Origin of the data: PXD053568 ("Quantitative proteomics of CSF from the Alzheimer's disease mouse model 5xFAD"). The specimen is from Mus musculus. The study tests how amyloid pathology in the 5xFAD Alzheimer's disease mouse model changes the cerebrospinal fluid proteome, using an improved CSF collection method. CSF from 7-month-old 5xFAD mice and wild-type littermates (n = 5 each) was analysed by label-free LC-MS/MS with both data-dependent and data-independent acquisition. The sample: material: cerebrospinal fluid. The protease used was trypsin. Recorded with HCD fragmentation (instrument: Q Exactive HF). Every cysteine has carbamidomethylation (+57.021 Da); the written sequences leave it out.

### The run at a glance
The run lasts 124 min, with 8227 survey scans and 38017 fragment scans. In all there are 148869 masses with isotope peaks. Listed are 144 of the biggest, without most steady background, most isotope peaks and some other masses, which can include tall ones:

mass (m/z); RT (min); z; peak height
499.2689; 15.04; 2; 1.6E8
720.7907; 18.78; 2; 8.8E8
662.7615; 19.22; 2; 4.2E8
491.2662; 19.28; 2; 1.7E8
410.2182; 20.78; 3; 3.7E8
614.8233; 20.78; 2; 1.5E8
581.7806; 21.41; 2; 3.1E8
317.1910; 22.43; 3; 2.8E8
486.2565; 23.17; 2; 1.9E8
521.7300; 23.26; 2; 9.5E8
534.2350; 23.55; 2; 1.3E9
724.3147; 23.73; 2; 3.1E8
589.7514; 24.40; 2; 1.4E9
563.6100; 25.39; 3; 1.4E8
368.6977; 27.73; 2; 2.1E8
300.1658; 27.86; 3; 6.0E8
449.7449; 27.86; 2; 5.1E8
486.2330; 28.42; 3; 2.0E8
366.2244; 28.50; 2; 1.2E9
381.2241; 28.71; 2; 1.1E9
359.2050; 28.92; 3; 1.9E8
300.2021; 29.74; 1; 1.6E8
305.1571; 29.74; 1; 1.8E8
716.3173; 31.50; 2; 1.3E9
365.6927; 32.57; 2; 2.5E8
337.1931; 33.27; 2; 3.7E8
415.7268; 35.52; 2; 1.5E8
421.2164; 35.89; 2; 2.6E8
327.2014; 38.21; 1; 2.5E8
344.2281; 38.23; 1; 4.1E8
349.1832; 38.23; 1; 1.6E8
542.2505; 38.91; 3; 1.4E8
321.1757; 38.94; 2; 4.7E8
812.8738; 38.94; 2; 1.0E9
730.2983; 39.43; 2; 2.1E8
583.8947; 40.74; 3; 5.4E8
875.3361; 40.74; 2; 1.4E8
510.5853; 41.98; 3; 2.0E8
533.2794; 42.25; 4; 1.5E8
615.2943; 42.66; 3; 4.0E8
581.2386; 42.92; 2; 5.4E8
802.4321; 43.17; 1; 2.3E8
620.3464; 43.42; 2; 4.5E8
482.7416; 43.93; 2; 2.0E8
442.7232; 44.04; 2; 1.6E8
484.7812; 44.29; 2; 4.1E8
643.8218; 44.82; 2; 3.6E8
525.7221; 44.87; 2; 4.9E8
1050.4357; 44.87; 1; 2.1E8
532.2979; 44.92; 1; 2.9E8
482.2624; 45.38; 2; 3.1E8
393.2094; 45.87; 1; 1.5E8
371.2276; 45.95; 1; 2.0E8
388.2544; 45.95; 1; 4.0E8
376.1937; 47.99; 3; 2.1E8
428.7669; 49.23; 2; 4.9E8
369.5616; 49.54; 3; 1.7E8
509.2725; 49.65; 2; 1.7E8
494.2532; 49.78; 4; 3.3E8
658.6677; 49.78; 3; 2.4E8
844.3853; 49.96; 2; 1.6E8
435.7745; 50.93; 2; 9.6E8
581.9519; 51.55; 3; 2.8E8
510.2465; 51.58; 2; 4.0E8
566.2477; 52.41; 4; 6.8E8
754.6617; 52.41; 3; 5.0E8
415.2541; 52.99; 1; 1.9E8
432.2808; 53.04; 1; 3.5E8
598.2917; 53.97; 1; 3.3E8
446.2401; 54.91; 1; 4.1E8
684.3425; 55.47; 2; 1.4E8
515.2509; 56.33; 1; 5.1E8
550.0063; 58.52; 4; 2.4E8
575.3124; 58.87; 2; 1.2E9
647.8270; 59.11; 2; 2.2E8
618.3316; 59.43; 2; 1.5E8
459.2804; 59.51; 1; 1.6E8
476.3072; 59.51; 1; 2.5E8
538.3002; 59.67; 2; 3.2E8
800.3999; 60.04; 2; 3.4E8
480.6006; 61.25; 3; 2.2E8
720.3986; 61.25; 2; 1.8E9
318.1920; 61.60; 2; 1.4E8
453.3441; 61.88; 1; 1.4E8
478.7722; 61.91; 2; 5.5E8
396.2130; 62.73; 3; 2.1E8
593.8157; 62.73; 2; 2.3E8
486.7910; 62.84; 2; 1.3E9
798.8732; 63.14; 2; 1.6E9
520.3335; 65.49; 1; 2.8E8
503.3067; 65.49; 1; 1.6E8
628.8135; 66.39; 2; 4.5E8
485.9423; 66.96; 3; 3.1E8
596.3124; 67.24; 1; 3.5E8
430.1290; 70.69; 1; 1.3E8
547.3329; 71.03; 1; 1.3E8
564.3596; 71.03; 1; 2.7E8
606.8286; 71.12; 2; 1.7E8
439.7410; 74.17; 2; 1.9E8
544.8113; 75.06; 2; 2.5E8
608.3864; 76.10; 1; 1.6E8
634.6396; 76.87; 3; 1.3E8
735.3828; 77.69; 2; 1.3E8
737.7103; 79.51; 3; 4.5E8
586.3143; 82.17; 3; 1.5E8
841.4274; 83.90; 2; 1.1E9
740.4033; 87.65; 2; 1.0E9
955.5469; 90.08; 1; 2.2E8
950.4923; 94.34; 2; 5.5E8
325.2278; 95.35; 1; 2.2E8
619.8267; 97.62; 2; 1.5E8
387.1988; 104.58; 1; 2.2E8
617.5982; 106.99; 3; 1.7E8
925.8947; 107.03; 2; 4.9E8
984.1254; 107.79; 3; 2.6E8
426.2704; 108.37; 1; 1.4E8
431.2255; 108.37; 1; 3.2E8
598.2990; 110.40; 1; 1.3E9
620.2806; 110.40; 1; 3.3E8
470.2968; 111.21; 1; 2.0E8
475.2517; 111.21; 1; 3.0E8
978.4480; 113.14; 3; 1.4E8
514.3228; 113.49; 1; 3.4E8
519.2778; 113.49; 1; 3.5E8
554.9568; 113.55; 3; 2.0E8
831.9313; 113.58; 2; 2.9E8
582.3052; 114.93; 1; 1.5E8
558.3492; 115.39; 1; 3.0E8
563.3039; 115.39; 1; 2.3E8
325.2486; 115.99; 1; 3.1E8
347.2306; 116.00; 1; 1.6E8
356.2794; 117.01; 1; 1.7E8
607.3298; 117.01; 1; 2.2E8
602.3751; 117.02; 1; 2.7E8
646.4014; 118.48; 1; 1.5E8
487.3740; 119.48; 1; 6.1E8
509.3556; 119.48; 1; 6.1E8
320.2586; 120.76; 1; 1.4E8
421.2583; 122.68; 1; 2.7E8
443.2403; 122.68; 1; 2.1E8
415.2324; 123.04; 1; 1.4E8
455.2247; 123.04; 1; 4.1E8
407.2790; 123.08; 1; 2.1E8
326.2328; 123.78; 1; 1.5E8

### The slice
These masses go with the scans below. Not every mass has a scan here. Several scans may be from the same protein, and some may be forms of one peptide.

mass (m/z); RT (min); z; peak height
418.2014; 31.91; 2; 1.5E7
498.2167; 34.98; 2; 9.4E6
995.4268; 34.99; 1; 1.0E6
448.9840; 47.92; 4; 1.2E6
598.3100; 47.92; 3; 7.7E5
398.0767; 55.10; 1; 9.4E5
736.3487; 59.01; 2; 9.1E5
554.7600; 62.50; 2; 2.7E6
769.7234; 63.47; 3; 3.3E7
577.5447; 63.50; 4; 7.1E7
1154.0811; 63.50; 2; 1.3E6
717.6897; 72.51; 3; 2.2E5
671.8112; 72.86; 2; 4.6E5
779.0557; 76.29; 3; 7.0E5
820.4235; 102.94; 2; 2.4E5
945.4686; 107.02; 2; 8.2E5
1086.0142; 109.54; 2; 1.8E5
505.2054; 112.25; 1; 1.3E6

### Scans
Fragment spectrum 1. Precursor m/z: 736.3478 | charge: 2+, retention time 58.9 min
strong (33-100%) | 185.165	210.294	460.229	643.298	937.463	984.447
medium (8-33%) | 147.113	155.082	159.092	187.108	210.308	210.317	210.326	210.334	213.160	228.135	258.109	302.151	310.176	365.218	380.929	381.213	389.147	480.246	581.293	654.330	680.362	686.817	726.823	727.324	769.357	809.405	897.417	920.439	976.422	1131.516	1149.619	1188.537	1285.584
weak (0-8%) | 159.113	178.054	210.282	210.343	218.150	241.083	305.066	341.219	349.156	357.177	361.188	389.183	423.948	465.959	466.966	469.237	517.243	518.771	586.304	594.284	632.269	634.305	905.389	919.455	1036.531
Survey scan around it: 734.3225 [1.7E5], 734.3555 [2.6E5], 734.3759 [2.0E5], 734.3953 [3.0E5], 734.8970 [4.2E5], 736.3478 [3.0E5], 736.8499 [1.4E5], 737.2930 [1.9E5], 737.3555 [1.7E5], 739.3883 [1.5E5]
Explained peaks: 147.113 -> y1+ +K, 310.176 -> y2+ +Y, 381.213 -> y3+ +A, 654.330 -> y5+ +CL, 769.357 -> y6+ +N[Deamidated], 897.417 -> y7+ +Q, 984.447 -> y8+ +S, 1131.516 -> y9+ +F, 1188.537 -> y10+ +G, 1285.584 -> y11+ +P, 643.298 -> y11++, 686.817 -> y12++ +S, 187.108 -> b2+ +VS, 159.113 -> a2+, 302.151 -> internal PGF, 389.147 -> internal N[Deamidated]CL, 389.183 -> internal SPGF, 517.243 -> internal PGFSQ, 632.269 -> internal PGFSQN[Deamidated]
Putative peptide: VSPGFSQN[Deamidated]CLAYK
Match confidence: 98%

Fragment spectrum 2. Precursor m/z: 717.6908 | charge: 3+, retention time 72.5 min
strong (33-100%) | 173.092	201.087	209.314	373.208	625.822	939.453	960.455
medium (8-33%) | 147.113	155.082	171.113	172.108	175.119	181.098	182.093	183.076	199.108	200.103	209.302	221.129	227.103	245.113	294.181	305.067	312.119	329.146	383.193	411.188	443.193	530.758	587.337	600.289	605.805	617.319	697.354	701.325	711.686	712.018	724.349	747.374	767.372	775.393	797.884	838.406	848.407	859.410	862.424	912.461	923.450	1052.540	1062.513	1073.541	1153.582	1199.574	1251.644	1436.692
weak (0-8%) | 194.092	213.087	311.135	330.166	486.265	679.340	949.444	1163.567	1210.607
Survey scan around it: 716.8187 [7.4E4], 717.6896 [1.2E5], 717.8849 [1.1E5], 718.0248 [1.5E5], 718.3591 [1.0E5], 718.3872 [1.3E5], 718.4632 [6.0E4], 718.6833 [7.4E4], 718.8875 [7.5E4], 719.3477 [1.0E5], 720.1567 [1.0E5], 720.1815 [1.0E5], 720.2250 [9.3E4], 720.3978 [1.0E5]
Explained peaks: 330.166 -> y3+ +PDV, 486.265 -> y4+ +R, 859.410 -> y7+ +NCV, 960.455 -> y8+ +T, 1073.541 -> y9+ +L, 1210.607 -> y10+ +H, 605.805 -> y10++, 1436.692 -> y12+ +PE, 775.393 -> y13++ +I, 862.424 -> y15++ +SS, 200.103 -> b2+ +QA, 329.146 -> b3+ +E, 182.093 -> b2-H2O+, 183.076 -> b2-NH3+, 311.135 -> b3-H2O+, 312.119 -> b3-NH3+, 411.188 -> b4-NH3+, 697.354 -> b7-H2O+, 923.450 -> b9-H2O+, 530.758 -> b10-H2O++, 172.108 -> a2+, 711.686 -> precursor-H2O+++, 712.018 -> precursor-NH3+++
Putative peptide: QAEVSSIPEHLTNCVRPDV
Match confidence: 99%

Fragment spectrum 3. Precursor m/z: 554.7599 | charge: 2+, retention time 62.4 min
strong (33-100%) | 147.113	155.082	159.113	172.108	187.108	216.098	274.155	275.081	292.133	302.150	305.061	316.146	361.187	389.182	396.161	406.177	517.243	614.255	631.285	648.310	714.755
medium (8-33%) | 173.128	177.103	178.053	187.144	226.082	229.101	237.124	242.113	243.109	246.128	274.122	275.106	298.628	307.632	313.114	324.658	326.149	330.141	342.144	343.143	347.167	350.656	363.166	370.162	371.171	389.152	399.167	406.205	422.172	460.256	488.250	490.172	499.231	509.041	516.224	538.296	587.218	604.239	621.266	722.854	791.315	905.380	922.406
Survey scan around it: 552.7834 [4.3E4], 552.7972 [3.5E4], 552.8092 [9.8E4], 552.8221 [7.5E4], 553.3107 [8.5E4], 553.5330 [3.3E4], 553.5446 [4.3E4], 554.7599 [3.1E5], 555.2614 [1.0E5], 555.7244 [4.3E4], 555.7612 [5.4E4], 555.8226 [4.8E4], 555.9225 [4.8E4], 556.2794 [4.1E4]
Compared with scan 1, the neutral mass is about 363.18 Da lighter. Shared peaks include scan 1's b2+. Moved by the same mass: scan 1's y6+ to 406.177 (y3+ here), y8+ to 621.266 (y5+ here), y11+ to 922.406 (y8+ here).
Explained peaks: 292.133 -> y2+ +CL, 406.177 -> y3+ +N, 621.266 -> y5+ +SQ, 922.406 -> y8+ +PGF, 187.108 -> b2+ +VS, 488.250 -> b5+ +PGF, 274.122 -> y2-H2O+, 389.152 -> y3-NH3+, 516.224 -> y4-H2O+, 604.239 -> y5-NH3+, 905.380 -> y8-NH3+, 159.113 -> a2+, 460.256 -> a5+, 242.113 -> internal SPG, 302.150 -> internal PGF, 330.141 -> internal SQN, 363.166 -> internal FSQ, 389.182 -> internal SPGF, 490.172 -> internal SQNC, 517.243 -> internal PGFSQ, 631.285 -> internal PGFSQN
Putative peptide: VSPGFSQNCL
Match confidence: 65%

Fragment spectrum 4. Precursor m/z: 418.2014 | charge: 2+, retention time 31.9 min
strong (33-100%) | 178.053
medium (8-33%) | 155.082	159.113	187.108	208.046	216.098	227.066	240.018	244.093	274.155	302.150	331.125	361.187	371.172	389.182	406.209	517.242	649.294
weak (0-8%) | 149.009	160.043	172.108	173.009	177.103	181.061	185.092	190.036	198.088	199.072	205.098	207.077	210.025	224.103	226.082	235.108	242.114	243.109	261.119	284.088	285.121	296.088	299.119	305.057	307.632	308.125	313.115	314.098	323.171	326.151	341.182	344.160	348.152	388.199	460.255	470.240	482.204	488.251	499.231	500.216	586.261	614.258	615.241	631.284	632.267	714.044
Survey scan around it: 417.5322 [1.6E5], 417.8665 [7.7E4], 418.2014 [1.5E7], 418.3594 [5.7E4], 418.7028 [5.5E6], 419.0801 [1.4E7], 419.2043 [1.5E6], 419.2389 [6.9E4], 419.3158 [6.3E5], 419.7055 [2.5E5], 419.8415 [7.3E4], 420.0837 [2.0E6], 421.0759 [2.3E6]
Against scan 1, this peptide measures about 636.29 Da lighter. The peaks in common include scan 1's b2+. Moved by the same mass: scan 1's y7+ to 261.119 (y2+ here), y8+ to 348.152 (y3+ here), y11+ to 649.294 (y6+ here).
Explained peaks: 261.119 -> y2+ +QN, 348.152 -> y3+ +S, 649.294 -> y6+ +PGF, 187.108 -> b2+ +VS, 341.182 -> b4+ +PG, 488.251 -> b5+ +F, 243.109 -> y2-H2O+, 244.093 -> y2-NH3+, 331.125 -> y3-NH3+, 631.284 -> y6-H2O+, 632.267 -> y6-NH3+, 323.171 -> b4-H2O+, 470.240 -> b5-H2O+, 159.113 -> a2+, 460.255 -> a5+, 224.103 -> internal SPG-H2O, 242.114 -> internal SPG, 302.150 -> internal PGF, 389.182 -> internal SPGF, 517.242 -> internal PGFSQ
Putative peptide: VSPGFSQN
Match confidence: 95%

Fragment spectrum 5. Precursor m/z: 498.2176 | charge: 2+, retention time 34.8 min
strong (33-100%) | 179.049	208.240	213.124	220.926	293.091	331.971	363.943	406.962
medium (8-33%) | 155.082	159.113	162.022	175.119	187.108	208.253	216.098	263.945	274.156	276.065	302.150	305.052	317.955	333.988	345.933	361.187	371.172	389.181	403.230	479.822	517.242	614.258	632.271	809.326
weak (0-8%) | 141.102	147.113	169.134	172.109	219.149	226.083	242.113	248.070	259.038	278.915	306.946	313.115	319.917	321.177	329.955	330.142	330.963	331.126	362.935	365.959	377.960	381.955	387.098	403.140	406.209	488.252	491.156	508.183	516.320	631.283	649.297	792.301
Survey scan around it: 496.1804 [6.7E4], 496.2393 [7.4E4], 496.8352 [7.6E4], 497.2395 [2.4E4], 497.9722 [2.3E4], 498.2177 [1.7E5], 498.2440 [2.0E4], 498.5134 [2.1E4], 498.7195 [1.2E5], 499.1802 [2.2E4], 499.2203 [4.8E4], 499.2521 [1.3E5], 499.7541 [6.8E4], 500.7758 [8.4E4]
Compared with scan 4, this peptide measures about 160.03 Da heavier. Shared peaks include scan 4's b2+ and b5+. Shifted by that mass: scan 4's y3+ to 508.183 (y4+ here), y6+ to 809.326 (y7+ here).
Explained peaks: 179.049 -> y1+ +C, 293.091 -> y2+ +N, 508.183 -> y4+ +SQ, 809.326 -> y7+ +PGF, 187.108 -> b2+ +VS, 488.252 -> b5+ +PGF, 276.065 -> y2-NH3+, 403.140 -> y3-H2O+, 491.156 -> y4-NH3+, 792.301 -> y7-NH3+, 159.113 -> a2+
Putative peptide: VSPGFSQNC
Match confidence: 98%

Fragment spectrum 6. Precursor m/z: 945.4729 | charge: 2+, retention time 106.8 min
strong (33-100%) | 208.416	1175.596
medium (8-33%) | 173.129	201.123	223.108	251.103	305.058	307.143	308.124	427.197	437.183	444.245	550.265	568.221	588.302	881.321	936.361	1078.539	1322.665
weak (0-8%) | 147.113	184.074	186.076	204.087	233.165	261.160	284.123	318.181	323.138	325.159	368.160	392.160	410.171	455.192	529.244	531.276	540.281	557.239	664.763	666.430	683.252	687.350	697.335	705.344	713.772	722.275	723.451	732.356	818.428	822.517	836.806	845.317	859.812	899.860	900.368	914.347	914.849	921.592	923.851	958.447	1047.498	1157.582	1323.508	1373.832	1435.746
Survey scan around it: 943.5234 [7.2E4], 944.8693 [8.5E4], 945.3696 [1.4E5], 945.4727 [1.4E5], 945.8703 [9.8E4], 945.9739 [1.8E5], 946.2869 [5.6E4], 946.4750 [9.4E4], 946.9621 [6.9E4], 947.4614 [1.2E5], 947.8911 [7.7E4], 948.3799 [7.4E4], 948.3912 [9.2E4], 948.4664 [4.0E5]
Explained peaks: 147.113 -> y1+ +K, 444.245 -> y4+ +PEA, 531.276 -> y5+ +S, 705.344 -> y7+ +SS, 818.428 -> y8+ +L, 1078.539 -> y10+ +PY, 1175.596 -> y11+ +P, 588.302 -> y11++, 1322.665 -> y12+ +F, 1435.746 -> y13+ +L, 251.103 -> b2+ +SY, 308.124 -> b3+ +G, 455.192 -> b4+ +F, 201.123 -> y2-NH3+, 1157.582 -> y11-H2O+, 437.183 -> b4-H2O+, 550.265 -> b5-H2O+, 697.335 -> b6-H2O+, 223.108 -> a2+, 427.197 -> a4+, 233.165 -> internal FL-CO, 261.160 -> internal FL, 318.181 -> internal GFL, 368.160 -> internal YGF
Putative peptide: SYGFLFPPYLSSSPEAK
Match confidence: 99%

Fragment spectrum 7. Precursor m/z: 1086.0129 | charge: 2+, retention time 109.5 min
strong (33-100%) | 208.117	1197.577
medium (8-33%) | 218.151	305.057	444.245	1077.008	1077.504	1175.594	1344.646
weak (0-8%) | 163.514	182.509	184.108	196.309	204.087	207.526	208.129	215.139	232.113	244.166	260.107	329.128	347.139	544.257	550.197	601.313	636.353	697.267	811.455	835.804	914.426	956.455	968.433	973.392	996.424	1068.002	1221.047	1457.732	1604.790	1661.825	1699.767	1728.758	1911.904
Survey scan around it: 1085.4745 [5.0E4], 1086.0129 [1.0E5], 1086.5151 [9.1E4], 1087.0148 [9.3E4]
Explained peaks: no assignments
Putative peptide: none found

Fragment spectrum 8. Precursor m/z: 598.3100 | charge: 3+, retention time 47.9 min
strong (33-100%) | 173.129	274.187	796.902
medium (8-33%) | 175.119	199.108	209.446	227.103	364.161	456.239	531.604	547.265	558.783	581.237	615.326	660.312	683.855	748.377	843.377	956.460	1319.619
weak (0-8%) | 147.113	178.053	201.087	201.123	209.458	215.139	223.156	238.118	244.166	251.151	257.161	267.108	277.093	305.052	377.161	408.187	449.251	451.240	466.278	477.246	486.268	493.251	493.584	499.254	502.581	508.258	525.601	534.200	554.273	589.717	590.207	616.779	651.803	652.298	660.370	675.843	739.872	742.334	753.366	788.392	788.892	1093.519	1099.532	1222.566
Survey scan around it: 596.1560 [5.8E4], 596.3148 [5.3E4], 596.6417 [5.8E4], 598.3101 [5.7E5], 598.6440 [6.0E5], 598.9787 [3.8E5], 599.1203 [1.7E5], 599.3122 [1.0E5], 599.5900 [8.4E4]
Explained peaks: 175.119 -> y1+ +R, 274.187 -> y2+ +V, 486.268 -> y4+ +PD, 451.240 -> y7++ +CVR, 508.258 -> y8++ +N, 558.783 -> y9++ +T, 615.326 -> y10++ +L, 683.855 -> y11++ +H, 748.377 -> y12++ +E, 796.902 -> y13++ +P, 531.604 -> y13+++, 201.123 -> b2+ +SI, 257.161 -> y2-NH3+, 499.254 -> y8-H2O++, 1099.532 -> y9-NH3+, 788.392 -> y13-NH3++, 173.129 -> a2+, 199.108 -> internal PE-CO, 215.139 -> internal LT, 223.156 -> internal HL-CO, 227.103 -> internal PE, 251.151 -> internal HL, 267.108 -> internal EH, 364.161 -> internal PEH, 477.246 -> internal IPEH, 788.892 -> y13-NH3++ iso1
Putative peptide: SIPEHLTNCVRPDVR
Match confidence: 99%

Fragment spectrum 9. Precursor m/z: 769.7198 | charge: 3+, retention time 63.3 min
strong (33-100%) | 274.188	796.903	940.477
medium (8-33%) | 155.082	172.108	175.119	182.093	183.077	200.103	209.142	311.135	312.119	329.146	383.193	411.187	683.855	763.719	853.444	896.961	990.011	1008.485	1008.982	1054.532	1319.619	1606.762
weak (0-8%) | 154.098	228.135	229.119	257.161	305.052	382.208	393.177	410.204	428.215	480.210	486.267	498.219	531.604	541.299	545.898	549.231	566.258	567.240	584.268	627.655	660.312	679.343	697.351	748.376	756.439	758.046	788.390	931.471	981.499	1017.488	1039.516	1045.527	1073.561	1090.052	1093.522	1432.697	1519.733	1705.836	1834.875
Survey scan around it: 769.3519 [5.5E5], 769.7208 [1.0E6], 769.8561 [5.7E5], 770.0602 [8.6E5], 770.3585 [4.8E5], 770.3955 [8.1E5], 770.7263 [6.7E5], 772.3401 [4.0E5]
Compared with scan 2, the neutral mass is about 156.09 Da heavier. The peaks in common include scan 2's b2+ and b3+. Shifted by that mass, divided by the ion's charge: scan 2's y10++ to 683.855 (y11++ here), y13++ to 853.444 (y14++ here), y15++ to 940.477 (y16++ here).
Explained peaks: 175.119 -> y1+ +R, 274.188 -> y2+ +V, 486.267 -> y4+ +PD, 683.855 -> y11++, 748.376 -> y12++ +E, 796.903 -> y13++ +P, 853.444 -> y14++ +I, 896.961 -> y15++ +S, 940.477 -> y16++ +S, 990.011 -> y17++ +V, 1054.532 -> y18++ +E, 1090.052 -> y19++ +A, 200.103 -> b2+ +QA, 329.146 -> b3+ +E, 428.215 -> b4+ +V, 1017.488 -> b18++, 257.161 -> y2-NH3+, 788.390 -> y13-NH3++, 931.471 -> y16-H2O++, 981.499 -> y17-NH3++, 1045.527 -> y18-H2O++, 182.093 -> b2-H2O+, 183.077 -> b2-NH3+, 311.135 -> b3-H2O+, 312.119 -> b3-NH3+, 410.204 -> b4-H2O+, 411.187 -> b4-NH3+, 498.219 -> b5-NH3+, 584.268 -> b6-H2O+, 697.351 -> b7-H2O+, 1008.485 -> b18-H2O++, 1008.982 -> b18-NH3++, 172.108 -> a2+, 763.719 -> precursor-H2O+++, 229.119 -> internal EV
Putative peptide: QAEVSSIPEHLTNCVRPDVR
Match confidence: 99%

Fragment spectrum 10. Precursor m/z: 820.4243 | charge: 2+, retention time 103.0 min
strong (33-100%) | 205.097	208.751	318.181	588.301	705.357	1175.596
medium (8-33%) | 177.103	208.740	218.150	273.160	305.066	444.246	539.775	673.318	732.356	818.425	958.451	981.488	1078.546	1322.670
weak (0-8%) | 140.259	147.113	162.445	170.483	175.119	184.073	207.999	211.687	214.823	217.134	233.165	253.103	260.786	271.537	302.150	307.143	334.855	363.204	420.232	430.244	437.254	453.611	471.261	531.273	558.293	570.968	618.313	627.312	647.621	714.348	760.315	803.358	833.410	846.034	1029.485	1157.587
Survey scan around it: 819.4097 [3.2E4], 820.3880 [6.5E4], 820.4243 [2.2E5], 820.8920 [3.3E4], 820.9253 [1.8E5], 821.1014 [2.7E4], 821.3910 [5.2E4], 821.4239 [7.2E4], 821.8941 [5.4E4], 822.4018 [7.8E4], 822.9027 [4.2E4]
Against scan 6, the neutral mass is about 250.10 Da lighter. The peaks in common include scan 6's y1+, y4+, y5+, y8+, y10+, y11+, y11++ and y12+. Shifted by that mass: scan 6's b4+ to 205.097 (b2+ here).
Explained peaks: 147.113 -> y1+ +K, 218.150 -> y2+ +A, 444.246 -> y4+ +PE, 531.273 -> y5+ +S, 618.313 -> y6+ +S, 818.425 -> y8+ +LS, 981.488 -> y9+ +Y, 1078.546 -> y10+ +P, 539.775 -> y10++, 1175.596 -> y11+ +P, 588.301 -> y11++, 1322.670 -> y12+ +F, 205.097 -> b2+ +GF, 318.181 -> b3+ +L, 1157.587 -> y11-H2O+, 177.103 -> a2+, 471.261 -> internal PPYL, 558.293 -> internal PPYLS
Putative peptide: GFLFPPYLSSSPEAK
Match confidence: 99%

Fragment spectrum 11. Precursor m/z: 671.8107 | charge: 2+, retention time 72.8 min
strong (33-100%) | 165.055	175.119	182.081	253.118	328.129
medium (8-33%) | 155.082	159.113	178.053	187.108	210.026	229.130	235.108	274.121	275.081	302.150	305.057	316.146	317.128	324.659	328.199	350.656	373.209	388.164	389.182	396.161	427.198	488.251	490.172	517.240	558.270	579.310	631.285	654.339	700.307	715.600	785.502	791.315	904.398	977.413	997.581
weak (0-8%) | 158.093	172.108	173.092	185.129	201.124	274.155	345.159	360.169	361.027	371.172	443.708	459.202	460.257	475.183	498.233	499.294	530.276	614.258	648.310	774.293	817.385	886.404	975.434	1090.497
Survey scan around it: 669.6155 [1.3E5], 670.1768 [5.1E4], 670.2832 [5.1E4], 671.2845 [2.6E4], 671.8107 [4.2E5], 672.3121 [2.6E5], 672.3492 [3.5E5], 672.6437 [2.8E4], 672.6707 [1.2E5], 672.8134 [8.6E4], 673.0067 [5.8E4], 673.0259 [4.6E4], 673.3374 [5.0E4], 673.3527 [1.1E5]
Explained peaks: 182.081 -> y1+ +Y, 253.118 -> y2+ +A, 187.108 -> b2+ +VS, 488.251 -> b5+ +PGF, 817.385 -> b8+ +SQN, 977.413 -> b9+ +C, 1090.497 -> b10+ +L, 235.108 -> y2-H2O+, 159.113 -> a2+, 460.257 -> a5+, 302.150 -> internal PGF, 345.159 -> internal CLA, 388.164 -> internal NCL, 389.182 -> internal SPGF, 459.202 -> internal NCLA, 490.172 -> internal SQNC, 517.240 -> internal PGFSQ, 631.285 -> internal PGFSQN
Putative peptide: VSPGFSQNCLAY
Match confidence: 99%

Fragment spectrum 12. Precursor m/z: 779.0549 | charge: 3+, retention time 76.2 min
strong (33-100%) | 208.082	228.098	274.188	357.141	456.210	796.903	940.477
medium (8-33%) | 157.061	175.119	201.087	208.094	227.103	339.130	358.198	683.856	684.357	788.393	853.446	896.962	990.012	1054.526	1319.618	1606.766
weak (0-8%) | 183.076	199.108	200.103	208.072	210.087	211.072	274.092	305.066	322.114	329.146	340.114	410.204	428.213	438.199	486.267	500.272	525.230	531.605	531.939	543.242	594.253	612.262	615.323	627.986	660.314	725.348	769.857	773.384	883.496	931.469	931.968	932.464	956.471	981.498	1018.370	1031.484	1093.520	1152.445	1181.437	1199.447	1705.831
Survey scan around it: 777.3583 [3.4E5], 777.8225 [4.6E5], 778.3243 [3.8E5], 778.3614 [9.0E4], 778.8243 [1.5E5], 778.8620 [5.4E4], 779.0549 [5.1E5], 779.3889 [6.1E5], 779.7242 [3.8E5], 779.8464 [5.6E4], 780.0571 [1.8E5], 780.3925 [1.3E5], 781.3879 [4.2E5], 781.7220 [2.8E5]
Relative to scan 9, this peptide measures about 28.01 Da heavier. Shared peaks include scan 9's y4+, y11++, y13++, y14++, y15++, y16++, y17++ and y18++. Shifted by that mass, divided by the ion's charge: scan 9's b4+ to 456.210, b18++ to 1031.484.
Explained peaks: 175.119 -> y1+ +R, 274.188 -> y2+ +V, 486.267 -> y4+ +PD, 615.323 -> y10++, 683.856 -> y11++ +H, 796.903 -> y13++ +PE, 853.446 -> y14++ +I, 896.962 -> y15++ +S, 940.477 -> y16++ +S, 990.012 -> y17++ +V, 1054.526 -> y18++ +E, 157.061 -> b1+ +[Formyl]-Q, 228.098 -> b2+ +A, 357.141 -> b3+ +E, 456.210 -> b4+ +V, 543.242 -> b5+ +S, 1031.484 -> b18++, 788.393 -> y13-NH3++, 931.469 -> y16-H2O++, 931.968 -> y16-NH3++, 981.498 -> y17-NH3++, 210.087 -> b2-H2O+, 211.072 -> b2-NH3+, 339.130 -> b3-H2O+, 340.114 -> b3-NH3+, 438.199 -> b4-H2O+, 525.230 -> b5-H2O+, 612.262 -> b6-H2O+, 725.348 -> b7-H2O+, 200.103 -> a2+, 329.146 -> a3+, 428.213 -> a4+, 773.384 -> precursor-NH3+++, 183.076 -> internal AE-H2O, 199.108 -> internal PE-CO, 201.087 -> internal AE, 227.103 -> internal PE, 684.357 -> y11++ iso1, 932.464 -> y16-NH3++ iso1
Putative peptide: [Formyl]-QAEVSSIPEHLTNCVRPDVR
Match confidence: 90%

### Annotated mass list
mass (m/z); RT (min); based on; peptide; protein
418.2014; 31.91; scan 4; VSPGFSQN; Enpp2
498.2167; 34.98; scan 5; VSPGFSQNC; Enpp2
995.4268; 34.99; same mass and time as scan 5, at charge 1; VSPGFSQNC; Enpp2
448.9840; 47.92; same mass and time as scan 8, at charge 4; SIPEHLTNCVRPDVR; Enpp2
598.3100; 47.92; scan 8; SIPEHLTNCVRPDVR; Enpp2
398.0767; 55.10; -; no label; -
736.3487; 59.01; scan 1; VSPGFSQN[Deamidated]CLAYK; Enpp2
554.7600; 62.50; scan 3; VSPGFSQNCL (uncertain); Enpp2, if the peptide is right
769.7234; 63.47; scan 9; QAEVSSIPEHLTNCVRPDVR; Enpp2
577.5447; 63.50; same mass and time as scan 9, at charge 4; QAEVSSIPEHLTNCVRPDVR; Enpp2
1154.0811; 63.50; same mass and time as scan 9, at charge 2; QAEVSSIPEHLTNCVRPDVR; Enpp2
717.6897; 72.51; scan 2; QAEVSSIPEHLTNCVRPDV; Enpp2
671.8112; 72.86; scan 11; VSPGFSQNCLAY; Enpp2
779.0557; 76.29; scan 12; [Formyl]-QAEVSSIPEHLTNCVRPDVR; Enpp2
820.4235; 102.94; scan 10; GFLFPPYLSSSPEAK; Enpp2
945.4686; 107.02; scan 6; SYGFLFPPYLSSSPEAK; Enpp2
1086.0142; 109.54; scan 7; no label; -
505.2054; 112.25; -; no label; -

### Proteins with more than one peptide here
- Scans 1, 2, 4, 5, 6, 8, 9, 10, 11 and 12: 9 peptides of Autotaxin (Enpp2, Q9R1E6). These scans cover residues 638-670 and 676-692 of its 862 residues. Scan 3 may belong here too.